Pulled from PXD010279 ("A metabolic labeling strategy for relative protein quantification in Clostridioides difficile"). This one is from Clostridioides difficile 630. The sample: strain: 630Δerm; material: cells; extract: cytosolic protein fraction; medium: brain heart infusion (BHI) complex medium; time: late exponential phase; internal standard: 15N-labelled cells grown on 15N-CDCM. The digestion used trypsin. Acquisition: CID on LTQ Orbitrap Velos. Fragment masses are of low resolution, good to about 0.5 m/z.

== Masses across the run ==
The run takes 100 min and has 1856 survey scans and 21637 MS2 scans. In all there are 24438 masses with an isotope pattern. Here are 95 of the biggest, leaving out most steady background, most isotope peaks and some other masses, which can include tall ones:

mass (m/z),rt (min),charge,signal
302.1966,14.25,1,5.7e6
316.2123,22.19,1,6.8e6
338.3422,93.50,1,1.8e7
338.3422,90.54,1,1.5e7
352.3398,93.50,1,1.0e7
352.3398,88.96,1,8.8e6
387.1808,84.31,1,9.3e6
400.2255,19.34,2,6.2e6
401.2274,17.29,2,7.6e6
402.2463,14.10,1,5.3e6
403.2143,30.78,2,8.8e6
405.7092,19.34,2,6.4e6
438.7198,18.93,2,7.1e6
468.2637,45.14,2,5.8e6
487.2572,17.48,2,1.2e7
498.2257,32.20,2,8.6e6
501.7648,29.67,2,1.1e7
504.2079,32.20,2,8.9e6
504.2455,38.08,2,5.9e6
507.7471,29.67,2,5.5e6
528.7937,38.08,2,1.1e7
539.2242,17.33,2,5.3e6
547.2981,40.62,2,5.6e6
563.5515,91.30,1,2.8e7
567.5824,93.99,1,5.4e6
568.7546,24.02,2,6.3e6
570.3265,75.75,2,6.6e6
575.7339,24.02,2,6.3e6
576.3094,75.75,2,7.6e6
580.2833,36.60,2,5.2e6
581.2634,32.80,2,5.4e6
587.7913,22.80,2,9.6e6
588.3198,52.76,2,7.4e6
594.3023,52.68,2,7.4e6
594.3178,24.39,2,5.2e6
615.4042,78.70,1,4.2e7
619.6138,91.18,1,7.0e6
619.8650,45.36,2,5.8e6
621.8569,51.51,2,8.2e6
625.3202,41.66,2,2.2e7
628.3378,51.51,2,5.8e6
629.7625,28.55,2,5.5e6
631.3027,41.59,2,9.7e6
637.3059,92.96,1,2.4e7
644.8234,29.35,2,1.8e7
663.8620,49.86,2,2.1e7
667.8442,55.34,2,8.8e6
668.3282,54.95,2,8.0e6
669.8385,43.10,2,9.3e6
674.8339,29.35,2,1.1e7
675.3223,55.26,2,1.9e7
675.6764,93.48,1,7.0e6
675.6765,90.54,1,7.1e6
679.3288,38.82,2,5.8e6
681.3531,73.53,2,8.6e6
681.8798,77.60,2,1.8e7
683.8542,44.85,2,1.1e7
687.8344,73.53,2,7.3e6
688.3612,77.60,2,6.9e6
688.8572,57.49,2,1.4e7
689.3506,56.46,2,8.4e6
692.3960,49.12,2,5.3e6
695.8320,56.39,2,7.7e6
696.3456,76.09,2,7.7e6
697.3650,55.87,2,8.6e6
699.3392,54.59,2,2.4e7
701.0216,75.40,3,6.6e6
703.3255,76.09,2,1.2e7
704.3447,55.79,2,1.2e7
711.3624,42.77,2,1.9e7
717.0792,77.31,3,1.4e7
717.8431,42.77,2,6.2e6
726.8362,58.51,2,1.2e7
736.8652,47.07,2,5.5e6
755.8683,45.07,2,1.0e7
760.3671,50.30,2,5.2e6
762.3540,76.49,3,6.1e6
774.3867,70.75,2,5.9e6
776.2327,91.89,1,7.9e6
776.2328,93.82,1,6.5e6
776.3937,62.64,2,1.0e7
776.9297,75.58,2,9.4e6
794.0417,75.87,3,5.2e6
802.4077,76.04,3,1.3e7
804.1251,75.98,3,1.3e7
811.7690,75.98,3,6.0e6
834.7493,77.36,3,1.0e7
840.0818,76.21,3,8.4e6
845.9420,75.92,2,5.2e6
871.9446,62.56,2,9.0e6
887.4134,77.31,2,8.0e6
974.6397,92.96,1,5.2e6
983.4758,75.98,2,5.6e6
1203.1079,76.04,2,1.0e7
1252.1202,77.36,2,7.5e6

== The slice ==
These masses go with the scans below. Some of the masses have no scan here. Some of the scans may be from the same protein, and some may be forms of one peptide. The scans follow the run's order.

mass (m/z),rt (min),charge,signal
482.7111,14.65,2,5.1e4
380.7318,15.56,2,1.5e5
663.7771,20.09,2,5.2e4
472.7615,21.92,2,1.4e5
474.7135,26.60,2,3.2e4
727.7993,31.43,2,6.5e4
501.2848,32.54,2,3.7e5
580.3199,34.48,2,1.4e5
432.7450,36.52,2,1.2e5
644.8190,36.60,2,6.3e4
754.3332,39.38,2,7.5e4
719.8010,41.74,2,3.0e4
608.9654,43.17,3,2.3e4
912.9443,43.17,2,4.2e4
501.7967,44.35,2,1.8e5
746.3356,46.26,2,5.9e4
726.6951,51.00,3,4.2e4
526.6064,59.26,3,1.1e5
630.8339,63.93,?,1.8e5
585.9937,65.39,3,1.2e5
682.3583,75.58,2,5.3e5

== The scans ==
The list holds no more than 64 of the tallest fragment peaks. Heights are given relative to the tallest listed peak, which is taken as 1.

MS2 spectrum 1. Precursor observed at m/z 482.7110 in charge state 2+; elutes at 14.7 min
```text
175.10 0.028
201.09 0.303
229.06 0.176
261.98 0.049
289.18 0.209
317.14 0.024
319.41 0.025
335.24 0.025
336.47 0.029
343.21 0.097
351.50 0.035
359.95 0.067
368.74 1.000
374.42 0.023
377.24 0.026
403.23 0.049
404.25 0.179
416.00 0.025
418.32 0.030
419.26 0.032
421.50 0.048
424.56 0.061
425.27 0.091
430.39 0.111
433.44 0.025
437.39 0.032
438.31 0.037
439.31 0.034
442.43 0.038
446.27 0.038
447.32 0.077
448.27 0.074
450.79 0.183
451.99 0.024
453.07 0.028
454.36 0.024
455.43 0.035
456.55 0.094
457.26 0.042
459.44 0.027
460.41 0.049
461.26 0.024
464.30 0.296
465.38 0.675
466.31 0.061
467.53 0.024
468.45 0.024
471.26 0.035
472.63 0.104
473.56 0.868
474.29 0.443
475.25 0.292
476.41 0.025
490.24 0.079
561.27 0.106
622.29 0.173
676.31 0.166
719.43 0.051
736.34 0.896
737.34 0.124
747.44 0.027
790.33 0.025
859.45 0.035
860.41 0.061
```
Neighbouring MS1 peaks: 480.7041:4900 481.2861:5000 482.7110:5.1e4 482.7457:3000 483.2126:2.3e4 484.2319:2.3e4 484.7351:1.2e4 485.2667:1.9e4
Marked peaks: 175.10 (y1 +R), 289.18 (y2 +N), 404.25 (y3 +D), 475.25 (y4 +A), 622.29 (y5 +M[+15.9949]), 736.34 (y6 +N), 368.74 (y6²⁺), 425.27 (y7²⁺ +I), 229.06 (b2 +DI), 343.21 (b3 +N), 490.24 (b4 +M[+15.9949]), 561.27 (b5 +A), 676.31 (b6 +D), 790.33 (b7 +N), 457.26 (y4-H2O), 201.09 (a2), 473.56 (p-H2O²⁺), 476.41 (y4 iso1), 737.34 (y6 iso1)
First choice: DINM[+15.9949]ADNR - 0.99
From: ATP-dependent DNA helicase PcrA (pcrA, Q18D66)

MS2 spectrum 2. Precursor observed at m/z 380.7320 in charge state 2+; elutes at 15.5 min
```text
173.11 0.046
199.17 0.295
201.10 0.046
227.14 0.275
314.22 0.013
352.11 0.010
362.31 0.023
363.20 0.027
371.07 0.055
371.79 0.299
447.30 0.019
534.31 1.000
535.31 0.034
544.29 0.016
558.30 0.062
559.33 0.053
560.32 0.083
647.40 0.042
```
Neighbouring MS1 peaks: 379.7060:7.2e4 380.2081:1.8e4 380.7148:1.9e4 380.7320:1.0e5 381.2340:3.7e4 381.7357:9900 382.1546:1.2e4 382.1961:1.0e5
Marked peaks: 447.30 (y5), 534.31 (y6 +S), 647.40 (y7 +I), 227.14 (b2 +II), 314.22 (b3 +S), 199.17 (a2), 371.79 (p-H2O²⁺), 535.31 (y6 iso1)
First choice: IISAGATK - 0.90
From: Xanthine dehydrogenase subunit XdhD,molybdopterin-binding (XdhD, Q188G6)

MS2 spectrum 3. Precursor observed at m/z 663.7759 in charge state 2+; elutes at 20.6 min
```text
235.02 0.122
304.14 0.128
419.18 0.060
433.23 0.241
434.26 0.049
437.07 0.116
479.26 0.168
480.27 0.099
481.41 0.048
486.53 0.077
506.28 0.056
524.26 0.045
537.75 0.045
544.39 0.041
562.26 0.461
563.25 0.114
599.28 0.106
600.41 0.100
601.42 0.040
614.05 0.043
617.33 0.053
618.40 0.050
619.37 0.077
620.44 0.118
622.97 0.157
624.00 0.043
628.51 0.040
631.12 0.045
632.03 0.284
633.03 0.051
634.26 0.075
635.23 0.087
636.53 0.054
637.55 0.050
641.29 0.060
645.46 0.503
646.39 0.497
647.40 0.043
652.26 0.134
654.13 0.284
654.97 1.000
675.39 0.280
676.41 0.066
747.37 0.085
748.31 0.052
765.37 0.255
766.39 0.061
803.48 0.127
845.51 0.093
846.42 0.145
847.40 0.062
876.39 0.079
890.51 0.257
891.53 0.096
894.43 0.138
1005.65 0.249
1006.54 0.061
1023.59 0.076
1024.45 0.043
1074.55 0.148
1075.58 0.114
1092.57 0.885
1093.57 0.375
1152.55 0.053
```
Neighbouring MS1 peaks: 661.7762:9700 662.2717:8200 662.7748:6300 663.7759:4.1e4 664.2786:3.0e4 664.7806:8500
Marked peaks: 433.23 (y3 +EER), 562.26 (y4 +E), 675.39 (y5 +I), 803.48 (y6 +Q), 890.51 (y7 +S), 1005.65 (y8 +D), 1092.57 (y9 +S), 620.44 (y10²⁺ +M[+15.9949]), 235.02 (b2 +SM[+15.9949]), 437.07 (b4 +SD), 524.26 (b5 +S), 652.26 (b6 +Q), 765.37 (b7 +I), 894.43 (b8 +E), 1023.59 (b9 +E), 1152.55 (b10 +E), 544.39 (y4-H2O), 1074.55 (y9-H2O), 419.18 (b4-H2O), 506.28 (b5-H2O), 634.26 (b6-H2O), 635.23 (b6-NH3), 747.37 (b7-H2O), 876.39 (b8-H2O), 304.14 (b3-H2O or y2), 654.97 (p-H2O²⁺), 434.26 (y3 iso1), 563.25 (y4 iso1), 676.41 (y5 iso1), 766.39 (b7 iso1), 891.53 (y7 iso1), 1024.45 (b9 iso1), 1075.58 (y9-H2O iso1), 1093.57 (y9 iso1)
First choice: SM[+15.9949]SDSQIEEER - 0.99
From: ATP-dependent DNA helicase PcrA (pcrA, Q18D66)

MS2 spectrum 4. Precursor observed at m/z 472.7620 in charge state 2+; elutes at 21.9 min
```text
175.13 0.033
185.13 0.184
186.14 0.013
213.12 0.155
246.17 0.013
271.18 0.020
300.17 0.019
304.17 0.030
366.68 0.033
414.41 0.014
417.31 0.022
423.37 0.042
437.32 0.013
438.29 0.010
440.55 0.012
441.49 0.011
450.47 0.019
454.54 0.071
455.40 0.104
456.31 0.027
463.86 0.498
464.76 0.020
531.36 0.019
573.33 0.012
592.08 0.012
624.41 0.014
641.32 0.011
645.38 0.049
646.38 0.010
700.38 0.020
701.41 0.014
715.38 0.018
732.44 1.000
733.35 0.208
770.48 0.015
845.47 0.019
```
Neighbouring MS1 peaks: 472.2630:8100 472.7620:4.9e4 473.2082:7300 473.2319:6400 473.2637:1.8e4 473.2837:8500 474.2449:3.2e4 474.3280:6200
Marked peaks: 175.13 (y1 +R), 304.17 (y2 +E), 417.31 (y3 +I), 645.38 (y5 +NN), 732.44 (y6 +S), 366.68 (y6²⁺), 423.37 (y7²⁺ +I), 213.12 (b2 +VI), 770.48 (b7), 185.13 (a2), 463.86 (p-H2O²⁺), 646.38 (y5 iso1), 733.35 (y6 iso1)
First choice: VISNNIER - 0.99
From: ATP-dependent DNA helicase PcrA (pcrA, Q18D66)

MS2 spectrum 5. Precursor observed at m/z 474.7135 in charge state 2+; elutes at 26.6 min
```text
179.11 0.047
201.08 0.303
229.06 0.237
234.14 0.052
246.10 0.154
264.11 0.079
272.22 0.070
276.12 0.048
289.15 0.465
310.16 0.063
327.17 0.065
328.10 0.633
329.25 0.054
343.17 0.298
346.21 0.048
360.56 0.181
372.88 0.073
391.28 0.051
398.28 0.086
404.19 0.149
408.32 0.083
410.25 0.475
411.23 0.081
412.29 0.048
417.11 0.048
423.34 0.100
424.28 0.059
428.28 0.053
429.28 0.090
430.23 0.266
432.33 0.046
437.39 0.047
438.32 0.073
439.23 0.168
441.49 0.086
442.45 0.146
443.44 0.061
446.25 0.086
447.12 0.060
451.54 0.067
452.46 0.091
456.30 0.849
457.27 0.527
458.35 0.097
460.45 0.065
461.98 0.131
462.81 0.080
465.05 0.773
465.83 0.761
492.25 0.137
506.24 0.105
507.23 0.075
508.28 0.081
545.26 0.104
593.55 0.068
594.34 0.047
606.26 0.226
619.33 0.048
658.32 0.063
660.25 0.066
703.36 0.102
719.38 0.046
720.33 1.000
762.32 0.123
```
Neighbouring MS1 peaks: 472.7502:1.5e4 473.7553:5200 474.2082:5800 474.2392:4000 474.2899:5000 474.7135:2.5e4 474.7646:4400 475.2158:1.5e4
Relative to scan 1, the neutral mass is about 16.00 Da lighter. The peaks in common include scan 1's b2, b3, y2 and y3. Shifted by that mass: scan 1's b5 to 545.26, b6 to 660.25, y5 to 606.26, y6 to 720.33.
Marked peaks: 289.15 (y2 +NR), 404.19 (y3 +D), 606.26 (y5 +MA), 720.33 (y6 +N), 229.06 (b2 +DI), 343.17 (b3 +N), 545.26 (b5 +MA), 660.25 (b6 +D), 272.22 (y2-NH3), 201.08 (a2), 446.25 (a4)
First choice: DINMADNR - 0.98
From: ATP-dependent DNA helicase PcrA (pcrA, Q18D66)

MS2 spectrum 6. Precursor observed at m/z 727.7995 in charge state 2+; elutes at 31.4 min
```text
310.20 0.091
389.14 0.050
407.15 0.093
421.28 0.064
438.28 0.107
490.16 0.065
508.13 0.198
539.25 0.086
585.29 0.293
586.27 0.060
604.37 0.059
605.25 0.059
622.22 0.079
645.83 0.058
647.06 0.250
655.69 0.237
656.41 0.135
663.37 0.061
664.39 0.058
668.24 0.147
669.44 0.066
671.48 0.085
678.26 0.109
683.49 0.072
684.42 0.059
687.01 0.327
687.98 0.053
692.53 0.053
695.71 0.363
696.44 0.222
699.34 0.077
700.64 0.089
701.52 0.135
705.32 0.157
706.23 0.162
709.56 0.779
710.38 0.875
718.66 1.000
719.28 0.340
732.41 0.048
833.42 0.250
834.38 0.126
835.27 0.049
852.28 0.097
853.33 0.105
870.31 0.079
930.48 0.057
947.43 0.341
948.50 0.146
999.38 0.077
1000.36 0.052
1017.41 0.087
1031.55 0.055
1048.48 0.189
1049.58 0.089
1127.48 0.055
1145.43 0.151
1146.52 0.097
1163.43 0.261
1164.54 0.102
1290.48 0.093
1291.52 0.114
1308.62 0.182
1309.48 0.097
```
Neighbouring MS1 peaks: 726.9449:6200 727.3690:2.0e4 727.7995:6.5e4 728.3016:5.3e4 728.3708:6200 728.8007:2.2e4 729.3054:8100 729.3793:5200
Marked peaks: 310.20 (y2 +YK), 438.28 (y3 +Q), 585.29 (y4 +M[+15.9949]), 732.41 (y5 +F), 833.42 (y6 +T), 947.43 (y7 +N), 1048.48 (y8 +T), 1163.43 (y9 +D), 655.69 (y10²⁺ +M[+15.9949]), 699.34 (y11²⁺ +S), 407.15 (b4), 508.13 (b5 +T), 622.22 (b6 +N), 870.31 (b8 +TF), 1017.41 (b9 +M[+15.9949]), 1145.43 (b10 +Q), 1308.62 (b11 +Y), 421.28 (y3-NH3), 930.48 (y7-NH3), 1031.55 (y8-NH3), 389.14 (b4-H2O), 490.16 (b5-H2O), 705.32 (b7-H2O), 706.23 (b7-NH3), 852.28 (b8-H2O), 853.33 (b8-NH3), 999.38 (b9-H2O), 1127.48 (b10-H2O), 1290.48 (b11-H2O), 1291.52 (b11-NH3), 718.66 (p-H2O²⁺), 586.27 (y4 iso1), 834.38 (y6 iso1), 948.50 (y7 iso1), 1049.58 (y8 iso1), 1164.54 (y9 iso1), 1309.48 (b11 iso1)
First choice: GSM[+15.9949]DTNTFM[+15.9949]QYK - 0.99
From: Xanthine dehydrogenase subunit XdhD,molybdopterin-binding (XdhD, Q188G6)

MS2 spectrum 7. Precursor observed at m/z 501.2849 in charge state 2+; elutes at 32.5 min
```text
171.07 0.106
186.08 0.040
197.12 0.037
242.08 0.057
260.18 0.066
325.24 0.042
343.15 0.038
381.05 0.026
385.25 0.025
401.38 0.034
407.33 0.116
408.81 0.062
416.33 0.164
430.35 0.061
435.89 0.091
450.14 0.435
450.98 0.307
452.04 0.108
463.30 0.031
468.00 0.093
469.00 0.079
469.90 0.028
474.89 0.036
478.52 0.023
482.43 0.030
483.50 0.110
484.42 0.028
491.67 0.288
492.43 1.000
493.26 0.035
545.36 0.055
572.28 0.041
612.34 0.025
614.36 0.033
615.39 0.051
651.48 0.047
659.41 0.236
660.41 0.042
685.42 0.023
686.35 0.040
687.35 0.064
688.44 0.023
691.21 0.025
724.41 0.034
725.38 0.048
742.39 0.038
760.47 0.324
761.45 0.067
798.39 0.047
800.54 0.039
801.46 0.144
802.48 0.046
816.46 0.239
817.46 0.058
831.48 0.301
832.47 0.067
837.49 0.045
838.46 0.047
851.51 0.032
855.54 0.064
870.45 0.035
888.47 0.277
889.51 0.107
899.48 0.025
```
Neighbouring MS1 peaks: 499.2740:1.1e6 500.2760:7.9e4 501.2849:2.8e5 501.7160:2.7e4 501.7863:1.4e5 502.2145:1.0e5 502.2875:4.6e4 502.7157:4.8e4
Marked peaks: 260.18 (y2 +IK), 430.35 (y4 +GI), 545.36 (y5 +D), 659.41 (y6 +N), 760.47 (y7 +T), 831.48 (y8 +A), 416.33 (y8²⁺), 888.47 (y9 +G), 171.07 (b2 +LG), 242.08 (b3 +A), 343.15 (b4 +T), 572.28 (b6 +ND), 855.54 (b9 +GII), 407.33 (y8-H2O²⁺), 870.45 (y9-H2O), 435.89 (y9-H2O²⁺), 325.24 (b4-H2O), 612.34 (b7-NH3), 724.41 (b8-H2O), 725.38 (b8-NH3), 837.49 (b9-H2O), 838.46 (b9-NH3), 492.43 (p-H2O²⁺), 660.41 (y6 iso1), 761.45 (y7 iso1), 832.47 (y8 iso1), 889.51 (y9 iso1)
First choice: LGATNDGIIK - 0.99
From: Xanthine dehydrogenase subunit XdhD,molybdopterin-binding (XdhD, Q188G6)

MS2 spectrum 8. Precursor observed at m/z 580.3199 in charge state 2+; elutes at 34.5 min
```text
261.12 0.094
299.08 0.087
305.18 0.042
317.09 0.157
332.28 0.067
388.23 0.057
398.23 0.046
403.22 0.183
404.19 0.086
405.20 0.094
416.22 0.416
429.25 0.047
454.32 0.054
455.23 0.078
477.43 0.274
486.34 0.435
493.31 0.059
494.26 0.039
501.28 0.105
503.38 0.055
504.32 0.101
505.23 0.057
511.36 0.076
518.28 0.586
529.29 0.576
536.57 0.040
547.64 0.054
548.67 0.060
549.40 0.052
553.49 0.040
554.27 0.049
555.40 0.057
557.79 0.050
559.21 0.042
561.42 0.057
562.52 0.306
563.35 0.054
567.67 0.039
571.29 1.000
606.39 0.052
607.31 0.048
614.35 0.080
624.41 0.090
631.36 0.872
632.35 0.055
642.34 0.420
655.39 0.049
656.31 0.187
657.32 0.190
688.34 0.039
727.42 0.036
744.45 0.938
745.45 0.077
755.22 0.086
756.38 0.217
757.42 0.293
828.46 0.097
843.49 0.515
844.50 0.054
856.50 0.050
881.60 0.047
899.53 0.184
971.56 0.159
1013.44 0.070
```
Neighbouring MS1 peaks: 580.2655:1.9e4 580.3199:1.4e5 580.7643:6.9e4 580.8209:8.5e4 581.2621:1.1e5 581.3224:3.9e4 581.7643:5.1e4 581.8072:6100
Marked peaks: 261.12 (y2 +NK), 332.28 (y3 +A), 403.22 (y4 +A), 518.28 (y5 +D), 631.36 (y6 +L), 744.45 (y7 +I), 843.49 (y8 +V), 971.56 (y9 +Q), 486.34 (y9²⁺), 317.09 (b3 +STQ), 416.22 (b4 +V), 529.29 (b5 +I), 642.34 (b6 +L), 757.42 (b7 +D), 828.46 (b8 +A), 899.53 (b9 +A), 1013.44 (b10 +N), 727.42 (y7-NH3), 477.43 (y9-H2O²⁺), 299.08 (b3-H2O), 398.23 (b4-H2O), 511.36 (b5-H2O), 624.41 (b6-H2O), 388.23 (a4), 501.28 (y5-NH3 or a5), 571.29 (p-H2O²⁺), 632.35 (y6 iso1), 745.45 (y7 iso1), 844.50 (y8 iso1)
First choice: STQVILDAANK - 0.99
From: ATP-dependent DNA helicase PcrA (pcrA, Q18D66)

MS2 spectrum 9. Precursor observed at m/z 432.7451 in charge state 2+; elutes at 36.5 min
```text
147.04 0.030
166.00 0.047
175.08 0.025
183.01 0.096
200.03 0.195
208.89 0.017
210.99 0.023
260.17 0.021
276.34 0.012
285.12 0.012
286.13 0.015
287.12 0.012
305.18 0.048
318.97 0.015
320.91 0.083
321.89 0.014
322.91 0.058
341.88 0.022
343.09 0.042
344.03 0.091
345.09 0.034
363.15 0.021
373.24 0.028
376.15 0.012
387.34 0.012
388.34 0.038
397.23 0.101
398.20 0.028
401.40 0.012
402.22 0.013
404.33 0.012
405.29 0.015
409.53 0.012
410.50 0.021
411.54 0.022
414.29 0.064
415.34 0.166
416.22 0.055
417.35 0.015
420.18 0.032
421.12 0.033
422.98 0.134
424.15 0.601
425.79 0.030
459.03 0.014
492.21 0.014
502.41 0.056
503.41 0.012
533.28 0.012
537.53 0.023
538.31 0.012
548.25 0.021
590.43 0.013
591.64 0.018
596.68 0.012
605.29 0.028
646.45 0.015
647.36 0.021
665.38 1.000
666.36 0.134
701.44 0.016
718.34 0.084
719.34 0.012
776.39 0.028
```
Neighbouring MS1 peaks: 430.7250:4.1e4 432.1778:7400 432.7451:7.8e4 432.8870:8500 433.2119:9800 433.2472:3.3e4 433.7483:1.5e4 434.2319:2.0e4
Marked peaks: 147.04 (y1 +K), 260.17 (y2 +I), 373.24 (y3 +L), 502.41 (y4 +E), 665.38 (y5 +Y), 397.23 (y6²⁺ +Q), 200.03 (b2 +AQ), 363.15 (b3 +Y), 605.29 (b5 +EL), 718.34 (b6 +I), 647.36 (y5-H2O), 776.39 (y6-NH3), 183.01 (b2-NH3), 424.15 (p-H2O²⁺), 503.41 (y4 iso1), 666.36 (y5 iso1), 719.34 (b6 iso1)
First choice: AQYELIK - 0.99
From: ATP-dependent DNA helicase PcrA (pcrA, Q18D66)

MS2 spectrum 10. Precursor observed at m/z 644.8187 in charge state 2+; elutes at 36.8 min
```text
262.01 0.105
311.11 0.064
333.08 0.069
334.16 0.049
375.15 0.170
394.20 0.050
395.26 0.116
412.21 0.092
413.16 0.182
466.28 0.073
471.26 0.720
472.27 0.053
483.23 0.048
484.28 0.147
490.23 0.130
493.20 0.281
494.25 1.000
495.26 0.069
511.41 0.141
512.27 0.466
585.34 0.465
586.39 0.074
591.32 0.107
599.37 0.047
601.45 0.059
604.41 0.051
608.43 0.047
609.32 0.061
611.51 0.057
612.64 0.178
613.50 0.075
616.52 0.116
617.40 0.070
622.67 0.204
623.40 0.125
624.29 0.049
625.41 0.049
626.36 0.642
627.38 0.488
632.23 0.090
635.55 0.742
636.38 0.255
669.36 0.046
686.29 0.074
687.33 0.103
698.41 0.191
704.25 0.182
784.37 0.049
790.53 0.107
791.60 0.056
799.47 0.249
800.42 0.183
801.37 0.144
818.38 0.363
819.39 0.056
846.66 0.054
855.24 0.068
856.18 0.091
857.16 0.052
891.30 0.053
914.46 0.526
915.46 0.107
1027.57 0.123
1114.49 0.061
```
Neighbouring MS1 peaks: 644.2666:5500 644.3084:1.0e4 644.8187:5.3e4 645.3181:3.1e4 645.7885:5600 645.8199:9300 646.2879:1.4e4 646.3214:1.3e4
Marked peaks: 471.26 (y4), 585.34 (y5 +N), 698.41 (y6 +L), 799.47 (y7 +T), 914.46 (y8 +D), 1027.57 (y9 +L), 262.01 (b2 +M[+15.9949]N), 375.15 (b3 +L), 490.23 (b4 +D), 591.32 (b5 +T), 704.25 (b6 +L), 818.38 (b7 +N), 915.46 (b8 +P), 1114.49 (b10 +AQ), 686.29 (b6-H2O), 687.33 (b6-NH3), 635.55 (p-H2O²⁺), 586.39 (y5 iso1), 819.39 (b7 iso1)
First choice: M[+15.9949]NLDTLNPAQR - 0.99
From: ATP-dependent DNA helicase PcrA (pcrA, Q18D66)

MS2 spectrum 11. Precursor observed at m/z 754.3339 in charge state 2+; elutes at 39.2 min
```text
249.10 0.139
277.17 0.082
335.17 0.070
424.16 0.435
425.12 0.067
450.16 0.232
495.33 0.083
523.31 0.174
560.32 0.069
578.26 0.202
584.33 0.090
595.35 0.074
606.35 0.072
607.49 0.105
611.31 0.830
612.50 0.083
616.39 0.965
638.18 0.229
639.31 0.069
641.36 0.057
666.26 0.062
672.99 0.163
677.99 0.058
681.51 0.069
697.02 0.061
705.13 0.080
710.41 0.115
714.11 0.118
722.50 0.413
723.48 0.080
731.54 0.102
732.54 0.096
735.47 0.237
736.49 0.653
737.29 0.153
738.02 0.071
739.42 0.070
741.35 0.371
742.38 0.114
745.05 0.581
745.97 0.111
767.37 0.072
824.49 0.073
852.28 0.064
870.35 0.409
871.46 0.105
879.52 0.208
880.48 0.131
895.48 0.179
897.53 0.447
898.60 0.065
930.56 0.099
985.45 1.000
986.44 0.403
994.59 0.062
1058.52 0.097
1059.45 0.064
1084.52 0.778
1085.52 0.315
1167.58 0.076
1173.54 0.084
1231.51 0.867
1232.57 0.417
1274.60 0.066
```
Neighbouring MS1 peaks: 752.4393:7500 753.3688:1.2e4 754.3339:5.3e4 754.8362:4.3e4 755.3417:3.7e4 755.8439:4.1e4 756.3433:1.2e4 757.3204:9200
Marked peaks: 335.17 (y3 +TSK), 450.16 (y4 +D), 578.26 (y5 +Q), 741.35 (y6 +Y), 870.35 (y7 +E), 985.45 (y8 +D), 1084.52 (y9 +V), 1231.51 (y10 +M[+15.9949]), 616.39 (y10²⁺), 672.99 (y11²⁺ +I), 277.17 (b2 +YI), 424.16 (b3 +M[+15.9949]), 523.31 (b4 +V), 638.18 (b5 +D), 767.37 (b6 +E), 1058.52 (b8 +YQ), 1173.54 (b9 +D), 1274.60 (b10 +T), 560.32 (y5-H2O), 852.28 (y7-H2O), 607.49 (y10-H2O²⁺), 249.10 (a2), 495.33 (a4), 739.42 (a6), 745.05 (p-H2O²⁺), 425.12 (b3 iso1), 639.31 (b5 iso1), 742.38 (y6 iso1), 871.46 (y7 iso1), 986.44 (y8 iso1), 1059.45 (b8 iso1), 1085.52 (y9 iso1), 1232.57 (y10 iso1)
First choice: YIM[+15.9949]VDEYQDTSK - 0.99
From: ATP-dependent DNA helicase PcrA (pcrA, Q18D66)

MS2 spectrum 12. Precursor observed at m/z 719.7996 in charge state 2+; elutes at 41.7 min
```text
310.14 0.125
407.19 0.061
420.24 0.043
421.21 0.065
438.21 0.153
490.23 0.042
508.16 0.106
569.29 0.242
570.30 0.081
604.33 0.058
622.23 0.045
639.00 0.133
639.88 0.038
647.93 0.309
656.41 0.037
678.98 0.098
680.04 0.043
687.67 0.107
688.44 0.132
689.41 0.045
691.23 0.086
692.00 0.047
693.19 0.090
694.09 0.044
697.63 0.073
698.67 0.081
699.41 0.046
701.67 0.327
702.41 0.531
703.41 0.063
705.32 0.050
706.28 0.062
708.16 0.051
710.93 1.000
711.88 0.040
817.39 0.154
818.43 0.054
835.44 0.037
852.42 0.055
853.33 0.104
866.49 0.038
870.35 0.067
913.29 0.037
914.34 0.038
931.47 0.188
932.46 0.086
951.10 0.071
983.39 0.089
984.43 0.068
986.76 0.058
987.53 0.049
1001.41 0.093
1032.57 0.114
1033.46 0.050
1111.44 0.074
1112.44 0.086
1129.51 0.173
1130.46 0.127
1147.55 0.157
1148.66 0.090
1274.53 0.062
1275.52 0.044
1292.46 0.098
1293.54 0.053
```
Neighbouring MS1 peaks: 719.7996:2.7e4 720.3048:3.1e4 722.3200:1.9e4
Relative to scan 6, this peptide measures about 16.00 Da lighter. Shared peaks include scan 6's b4, b5, b6, b8, y2 and y3. Shifted by that mass: that scan's b9 to 1001.41, b11 to 1292.46, y4 to 569.29, y6 to 817.39, y7 to 931.47.
Marked peaks: 310.14 (y2 +YK), 438.21 (y3 +Q), 569.29 (y4 +M), 817.39 (y6 +TF), 931.47 (y7 +N), 1032.57 (y8 +T), 1147.55 (y9 +D), 647.93 (y10²⁺ +M[+15.9949]), 691.23 (y11²⁺ +S), 407.19 (b4), 508.16 (b5 +T), 622.23 (b6 +N), 870.35 (b8 +TF), 1001.41 (b9 +M), 1292.46 (b11 +QY), 420.24 (y3-H2O), 421.21 (y3-NH3), 699.41 (y5-NH3), 914.34 (y7-NH3), 639.00 (y10-H2O²⁺), 490.23 (b5-H2O), 604.33 (b6-H2O), 705.32 (b7-H2O), 706.28 (b7-NH3), 852.42 (b8-H2O), 853.33 (b8-NH3), 983.39 (b9-H2O), 1111.44 (b10-H2O), 1112.44 (b10-NH3), 1274.53 (b11-H2O), 1129.51 (b10 or y9-H2O), 710.93 (p-H2O²⁺), 570.30 (y4 iso1), 818.43 (y6 iso1), 932.46 (y7 iso1), 1033.46 (y8 iso1), 1148.66 (y9 iso1), 1293.54 (b11 iso1)
First choice: GSM[+15.9949]DTNTFMQYK - 0.99
From: Xanthine dehydrogenase subunit XdhD,molybdopterin-binding (XdhD, Q188G6)

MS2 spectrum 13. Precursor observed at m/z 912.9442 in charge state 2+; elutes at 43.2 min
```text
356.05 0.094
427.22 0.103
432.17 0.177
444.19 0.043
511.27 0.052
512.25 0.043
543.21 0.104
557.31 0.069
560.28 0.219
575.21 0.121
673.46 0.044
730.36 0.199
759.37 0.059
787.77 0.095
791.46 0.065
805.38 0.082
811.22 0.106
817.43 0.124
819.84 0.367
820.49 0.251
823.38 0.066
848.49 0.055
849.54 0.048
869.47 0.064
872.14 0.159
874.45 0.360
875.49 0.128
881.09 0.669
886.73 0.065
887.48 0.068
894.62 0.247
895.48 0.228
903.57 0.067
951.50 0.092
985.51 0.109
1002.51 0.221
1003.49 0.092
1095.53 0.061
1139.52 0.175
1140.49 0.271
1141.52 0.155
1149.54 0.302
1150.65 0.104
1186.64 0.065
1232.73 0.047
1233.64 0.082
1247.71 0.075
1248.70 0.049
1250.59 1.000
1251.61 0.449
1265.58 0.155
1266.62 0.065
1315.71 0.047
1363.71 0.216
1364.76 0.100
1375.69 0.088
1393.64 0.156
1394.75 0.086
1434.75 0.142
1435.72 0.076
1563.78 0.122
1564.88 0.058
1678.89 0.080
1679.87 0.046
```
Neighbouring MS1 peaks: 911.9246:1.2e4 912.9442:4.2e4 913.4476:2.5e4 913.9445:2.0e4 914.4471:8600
Marked peaks: 432.17 (y4), 560.28 (y5 +Q), 673.46 (y6 +I), 730.36 (y7 +G), 817.43 (y8 +S), 874.45 (y9 +G), 1002.51 (y10 +Q), 1149.54 (y11 +M[+15.9949]), 1250.59 (y12 +T), 1363.71 (y13 +I), 1434.75 (y14 +A), 791.46 (y15²⁺ +M[+15.9949]), 819.84 (y16²⁺ +G), 869.47 (y17²⁺ +V), 575.21 (b6), 823.38 (b8 +TM[+15.9949]), 951.50 (b9 +Q), 1095.53 (b11 +GS), 1265.58 (b13 +GI), 1393.64 (b14 +Q), 1563.78 (b16 +GL), 1678.89 (b17 +D), 543.21 (y5-NH3), 985.51 (y10-NH3), 1233.64 (y12-NH3), 444.19 (b5-H2O), 557.31 (b6-H2O), 805.38 (b8-H2O), 1247.71 (b13-H2O), 1375.69 (b14-H2O), 875.49 (y9 iso1), 1003.49 (y10 iso1), 1150.65 (y11 iso1), 1251.61 (y12 iso1), 1266.62 (b13 iso1), 1364.76 (y13 iso1), 1394.75 (b14 iso1), 1435.72 (y14 iso1), 1564.88 (b16 iso1), 1679.87 (b17 iso1)
First choice: SVGM[+15.9949]AITM[+15.9949]QGSGIQGLDK - 0.99
From: Xanthine dehydrogenase subunit XdhD,molybdopterin-binding (XdhD, Q188G6)

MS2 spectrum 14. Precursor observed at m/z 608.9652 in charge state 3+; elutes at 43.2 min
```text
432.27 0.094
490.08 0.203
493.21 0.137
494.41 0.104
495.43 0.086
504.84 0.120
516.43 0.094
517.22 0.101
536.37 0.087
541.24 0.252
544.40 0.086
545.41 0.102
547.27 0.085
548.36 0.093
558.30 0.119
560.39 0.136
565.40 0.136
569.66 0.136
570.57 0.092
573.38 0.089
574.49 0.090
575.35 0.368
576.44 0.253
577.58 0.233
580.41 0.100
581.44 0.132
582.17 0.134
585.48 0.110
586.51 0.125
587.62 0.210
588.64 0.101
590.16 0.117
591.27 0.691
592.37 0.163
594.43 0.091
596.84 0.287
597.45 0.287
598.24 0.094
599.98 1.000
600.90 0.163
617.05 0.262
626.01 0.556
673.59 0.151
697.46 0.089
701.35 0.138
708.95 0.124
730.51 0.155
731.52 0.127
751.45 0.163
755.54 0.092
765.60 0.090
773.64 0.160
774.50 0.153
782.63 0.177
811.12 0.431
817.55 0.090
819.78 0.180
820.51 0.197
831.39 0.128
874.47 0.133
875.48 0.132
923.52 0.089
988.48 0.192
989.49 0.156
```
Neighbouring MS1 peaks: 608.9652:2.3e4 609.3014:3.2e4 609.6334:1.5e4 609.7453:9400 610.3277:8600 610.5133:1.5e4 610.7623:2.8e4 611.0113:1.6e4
Same neutral mass as scan 13, at another charge and at about the same time. Recurring here: scan 13's y4, y5, y7, y8 and y9.
Marked peaks: 432.27 (y4), 560.39 (y5 +Q), 730.51 (y7 +GI), 817.55 (y8 +S), 874.47 (y9 +G), 626.01 (y12²⁺ +TM[+15.9949]Q), 504.84 (b10²⁺), 548.36 (b11²⁺ +S), 697.46 (b14²⁺ +GIQ), 811.12 (y16-H2O²⁺), 575.35 (b6 or y11²⁺), 673.59 (y6 or y13-H2O²⁺), 782.63 (b16²⁺ or y15-H2O²⁺)
First choice: SVGM[+15.9949]AITM[+15.9949]QGSGIQGLDK - 0.90
From: Xanthine dehydrogenase subunit XdhD,molybdopterin-binding (XdhD, Q188G6)

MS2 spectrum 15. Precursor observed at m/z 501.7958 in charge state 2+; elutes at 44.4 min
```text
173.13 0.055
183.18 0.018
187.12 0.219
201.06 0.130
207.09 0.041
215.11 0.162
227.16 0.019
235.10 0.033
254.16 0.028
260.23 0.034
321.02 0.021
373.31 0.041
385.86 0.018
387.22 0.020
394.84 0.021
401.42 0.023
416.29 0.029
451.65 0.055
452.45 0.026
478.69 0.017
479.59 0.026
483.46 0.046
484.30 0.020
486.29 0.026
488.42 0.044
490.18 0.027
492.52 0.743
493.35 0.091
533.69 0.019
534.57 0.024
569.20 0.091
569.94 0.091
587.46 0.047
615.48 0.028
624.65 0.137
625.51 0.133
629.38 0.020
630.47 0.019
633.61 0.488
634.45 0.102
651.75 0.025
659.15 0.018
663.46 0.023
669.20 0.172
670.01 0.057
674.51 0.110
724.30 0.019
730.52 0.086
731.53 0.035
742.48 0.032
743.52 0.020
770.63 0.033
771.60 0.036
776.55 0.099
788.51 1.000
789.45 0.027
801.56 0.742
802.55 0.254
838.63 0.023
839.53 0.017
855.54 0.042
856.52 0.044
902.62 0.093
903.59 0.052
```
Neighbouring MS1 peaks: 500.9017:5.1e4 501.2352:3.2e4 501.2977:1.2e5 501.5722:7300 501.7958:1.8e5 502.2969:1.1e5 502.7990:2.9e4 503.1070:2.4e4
Marked peaks: 260.23 (y2 +IK), 373.31 (y3 +L), 488.42 (y4 +D), 587.46 (y5 +V), 674.51 (y6 +S), 788.51 (y7 +N), 394.84 (y7²⁺), 215.11 (b2 +TL), 416.29 (b4 +NS), 856.52 (b8), 770.63 (y7-H2O), 838.63 (b8-H2O), 187.12 (a2), 492.52 (p-H2O²⁺), 789.45 (y7 iso1)
First choice: TLNSVDLIK - 0.99
From: Xanthine dehydrogenase subunit XdhD,molybdopterin-binding (XdhD, Q188G6)

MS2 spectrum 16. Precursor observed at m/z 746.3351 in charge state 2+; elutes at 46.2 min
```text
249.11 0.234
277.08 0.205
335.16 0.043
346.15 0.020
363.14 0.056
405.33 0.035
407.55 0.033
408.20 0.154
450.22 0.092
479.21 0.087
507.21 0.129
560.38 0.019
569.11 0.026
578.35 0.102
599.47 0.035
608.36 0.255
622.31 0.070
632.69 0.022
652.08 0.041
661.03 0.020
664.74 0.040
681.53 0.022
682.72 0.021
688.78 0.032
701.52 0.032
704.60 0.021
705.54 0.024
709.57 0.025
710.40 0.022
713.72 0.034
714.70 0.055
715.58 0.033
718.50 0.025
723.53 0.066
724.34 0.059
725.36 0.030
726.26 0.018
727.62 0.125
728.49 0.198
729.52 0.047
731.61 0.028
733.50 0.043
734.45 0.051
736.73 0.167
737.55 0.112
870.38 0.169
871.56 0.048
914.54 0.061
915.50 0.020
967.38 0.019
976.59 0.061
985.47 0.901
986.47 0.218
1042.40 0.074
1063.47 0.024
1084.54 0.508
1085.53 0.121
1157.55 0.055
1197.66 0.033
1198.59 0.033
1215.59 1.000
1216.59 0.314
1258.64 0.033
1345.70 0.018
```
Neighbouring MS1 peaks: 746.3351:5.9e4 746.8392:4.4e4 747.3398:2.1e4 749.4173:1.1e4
Compared with scan 11, the neutral mass is about 16.00 Da lighter. Recurring here: that scan's b2, y3, y4, y5, y7, y8 and y9. Moved by the same mass: scan 11's b3 to 408.20, b4 to 507.21, b5 to 622.31, b8 to 1042.40, b9 to 1157.55.
Marked peaks: 335.16 (y3 +TSK), 450.22 (y4 +D), 578.35 (y5 +Q), 870.38 (y7 +EY), 985.47 (y8 +D), 1084.54 (y9 +V), 1215.59 (y10 +M), 608.36 (y10²⁺), 277.08 (b2 +YI), 408.20 (b3 +M), 507.21 (b4 +V), 622.31 (b5 +D), 914.54 (b7 +EY), 1042.40 (b8 +Q), 1157.55 (b9 +D), 1258.64 (b10 +T), 1345.70 (b11 +S), 967.38 (y8-H2O), 1197.66 (y10-H2O), 1198.59 (y10-NH3), 249.11 (a2), 479.21 (a4), 871.56 (y7 iso1), 915.50 (b7 iso1), 986.47 (y8 iso1), 1085.53 (y9 iso1), 1216.59 (y10 iso1)
First choice: YIMVDEYQDTSK - 0.99
From: ATP-dependent DNA helicase PcrA (pcrA, Q18D66)

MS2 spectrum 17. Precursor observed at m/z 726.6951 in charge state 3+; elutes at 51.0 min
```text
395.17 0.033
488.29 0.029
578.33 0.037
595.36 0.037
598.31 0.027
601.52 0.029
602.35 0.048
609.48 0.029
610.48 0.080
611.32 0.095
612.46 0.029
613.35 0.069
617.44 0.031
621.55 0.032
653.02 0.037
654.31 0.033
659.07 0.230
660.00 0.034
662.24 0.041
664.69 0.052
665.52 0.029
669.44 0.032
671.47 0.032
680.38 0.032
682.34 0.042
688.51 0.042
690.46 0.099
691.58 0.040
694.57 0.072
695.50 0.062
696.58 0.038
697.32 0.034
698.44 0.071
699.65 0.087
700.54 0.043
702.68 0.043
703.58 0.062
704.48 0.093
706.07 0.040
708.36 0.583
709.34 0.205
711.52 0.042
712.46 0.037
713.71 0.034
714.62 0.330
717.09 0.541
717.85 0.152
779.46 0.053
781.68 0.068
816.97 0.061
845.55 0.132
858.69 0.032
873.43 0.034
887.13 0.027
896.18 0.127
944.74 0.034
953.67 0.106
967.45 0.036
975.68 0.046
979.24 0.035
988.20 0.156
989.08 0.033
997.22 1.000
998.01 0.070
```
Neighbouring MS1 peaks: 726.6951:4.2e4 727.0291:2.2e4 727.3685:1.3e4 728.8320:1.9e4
Marked peaks: 602.35 (y6), 699.65 (y14²⁺), 845.55 (y17²⁺ +GAY), 896.18 (y18²⁺ +T), 953.67 (y19²⁺ +D), 997.22 (y20²⁺ +S), 488.29 (b5), 988.20 (y20-H2O²⁺)
First choice: ALSDTGAYGEHASTTIGLVGEK isolated at M+1 - 0.90
From: Xanthine dehydrogenase subunit XdhD,molybdopterin-binding (XdhD, Q188G6)

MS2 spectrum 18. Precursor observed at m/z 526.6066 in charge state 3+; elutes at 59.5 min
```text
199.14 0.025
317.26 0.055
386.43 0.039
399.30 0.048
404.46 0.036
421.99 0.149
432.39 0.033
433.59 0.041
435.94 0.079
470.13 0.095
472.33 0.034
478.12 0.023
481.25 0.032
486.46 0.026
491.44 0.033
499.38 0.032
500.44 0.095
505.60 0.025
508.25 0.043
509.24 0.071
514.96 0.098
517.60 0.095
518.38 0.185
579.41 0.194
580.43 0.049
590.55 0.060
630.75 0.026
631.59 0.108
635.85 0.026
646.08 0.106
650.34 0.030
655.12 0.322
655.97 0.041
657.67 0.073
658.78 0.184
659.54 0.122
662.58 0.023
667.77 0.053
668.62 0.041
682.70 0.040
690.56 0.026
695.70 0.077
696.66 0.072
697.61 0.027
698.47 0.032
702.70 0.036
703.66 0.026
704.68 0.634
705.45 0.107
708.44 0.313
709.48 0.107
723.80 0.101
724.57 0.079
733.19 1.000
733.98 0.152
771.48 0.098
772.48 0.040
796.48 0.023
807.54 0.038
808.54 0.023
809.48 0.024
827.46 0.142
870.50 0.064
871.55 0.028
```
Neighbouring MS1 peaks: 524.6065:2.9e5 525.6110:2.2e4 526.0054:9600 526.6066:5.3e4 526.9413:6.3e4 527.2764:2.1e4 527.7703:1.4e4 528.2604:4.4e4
Marked peaks: 317.26 (y3 +GIK), 432.39 (y4 +D), 579.41 (y5 +F), 708.44 (y6 +E), 807.54 (y7 +V), 404.46 (y7²⁺), 590.55 (y10²⁺ +KDE), 655.12 (y11²⁺ +E), 704.68 (y12²⁺ +V), 470.13 (y12³⁺), 733.19 (y13²⁺ +G), 399.30 (b4), 771.48 (b7 +KDE), 386.43 (b7²⁺), 870.50 (b8 +V), 435.94 (b8²⁺), 500.44 (b9²⁺ +E), 631.59 (b11²⁺ +FD), 646.08 (y11-H2O²⁺), 580.43 (y5 iso1), 709.48 (y6 iso1), 772.48 (b7 iso1), 808.54 (y7 iso1), 871.55 (b8 iso1)
First choice: LGVEKDEVEFDGIK - 0.99
From: Xanthine dehydrogenase subunit XdhD,molybdopterin-binding (XdhD, Q188G6)

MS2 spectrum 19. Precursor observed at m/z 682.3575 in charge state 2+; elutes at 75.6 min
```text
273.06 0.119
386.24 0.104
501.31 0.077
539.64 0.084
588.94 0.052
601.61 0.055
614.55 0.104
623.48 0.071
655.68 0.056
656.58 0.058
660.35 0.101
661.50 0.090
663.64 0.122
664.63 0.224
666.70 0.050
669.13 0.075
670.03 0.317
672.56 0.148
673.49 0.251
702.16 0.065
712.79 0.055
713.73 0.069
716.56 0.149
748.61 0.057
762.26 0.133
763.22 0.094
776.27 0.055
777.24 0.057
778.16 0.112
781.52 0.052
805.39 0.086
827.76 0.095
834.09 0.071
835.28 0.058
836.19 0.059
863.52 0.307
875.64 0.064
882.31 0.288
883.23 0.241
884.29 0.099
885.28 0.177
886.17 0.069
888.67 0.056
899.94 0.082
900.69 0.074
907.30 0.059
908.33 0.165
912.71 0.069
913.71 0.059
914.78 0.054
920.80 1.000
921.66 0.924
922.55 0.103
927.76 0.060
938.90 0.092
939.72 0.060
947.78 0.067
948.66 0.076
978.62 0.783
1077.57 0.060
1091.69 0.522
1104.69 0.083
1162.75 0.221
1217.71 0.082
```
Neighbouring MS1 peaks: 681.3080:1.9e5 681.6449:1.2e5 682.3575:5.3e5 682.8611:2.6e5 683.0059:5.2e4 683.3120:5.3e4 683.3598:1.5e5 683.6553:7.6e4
Marked peaks: 601.61 (y5), 716.56 (y6 +D), 863.52 (y7 +F), 978.62 (y8 +D), 1091.69 (y9 +L), 1162.75 (y10 +A), 273.06 (b3 +NSA), 386.24 (b4 +L), 501.31 (b5 +D), 1104.69 (b10), 1217.71 (b11 +L), 673.49 (p-H2O²⁺)
First choice: NSALDFDDLILK - 0.99
From: ATP-dependent DNA helicase PcrA (pcrA, Q18D66)

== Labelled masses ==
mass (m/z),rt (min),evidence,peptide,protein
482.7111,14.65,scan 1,DINM[+15.9949]ADNR,pcrA
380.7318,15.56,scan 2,IISAGATK,XdhD
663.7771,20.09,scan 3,SM[+15.9949]SDSQIEEER,pcrA
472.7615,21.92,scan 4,VISNNIER,pcrA
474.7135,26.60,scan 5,DINMADNR,pcrA
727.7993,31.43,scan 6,GSM[+15.9949]DTNTFM[+15.9949]QYK,XdhD
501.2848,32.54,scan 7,LGATNDGIIK,XdhD
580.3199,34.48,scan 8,STQVILDAANK,pcrA
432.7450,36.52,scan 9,AQYELIK,pcrA
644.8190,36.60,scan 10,M[+15.9949]NLDTLNPAQR,pcrA
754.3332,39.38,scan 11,YIM[+15.9949]VDEYQDTSK,pcrA
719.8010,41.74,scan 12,GSM[+15.9949]DTNTFMQYK,XdhD
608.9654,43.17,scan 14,SVGM[+15.9949]AITM[+15.9949]QGSGIQGLDK,XdhD
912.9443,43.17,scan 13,SVGM[+15.9949]AITM[+15.9949]QGSGIQGLDK,XdhD
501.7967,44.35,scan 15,TLNSVDLIK,XdhD
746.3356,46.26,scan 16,YIMVDEYQDTSK,pcrA
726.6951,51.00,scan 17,ALSDTGAYGEHASTTIGLVGEK isolated at M+1,XdhD
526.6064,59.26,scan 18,LGVEKDEVEFDGIK,XdhD
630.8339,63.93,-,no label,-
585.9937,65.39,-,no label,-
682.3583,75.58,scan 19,NSALDFDDLILK,pcrA

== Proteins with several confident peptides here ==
- Scans 1, 3, 4, 5, 8, 9, 10, 11, 16 and 19: 8 peptides of ATP-dependent DNA helicase PcrA (pcrA, Q18D66). These scans cover residues 1-11, 157-164, 182-193, 214-232, 283-301 and 597-607 of its 754 residues.
- Scans 2, 6, 7, 12, 13, 14, 15, 17 and 18: 7 peptides of Xanthine dehydrogenase subunit XdhD,molybdopterin-binding (XdhD, Q188G6). These scans cover residues 301-310, 316-337, 413-421, 448-465, 550-571 and 674-685 of its 754 residues.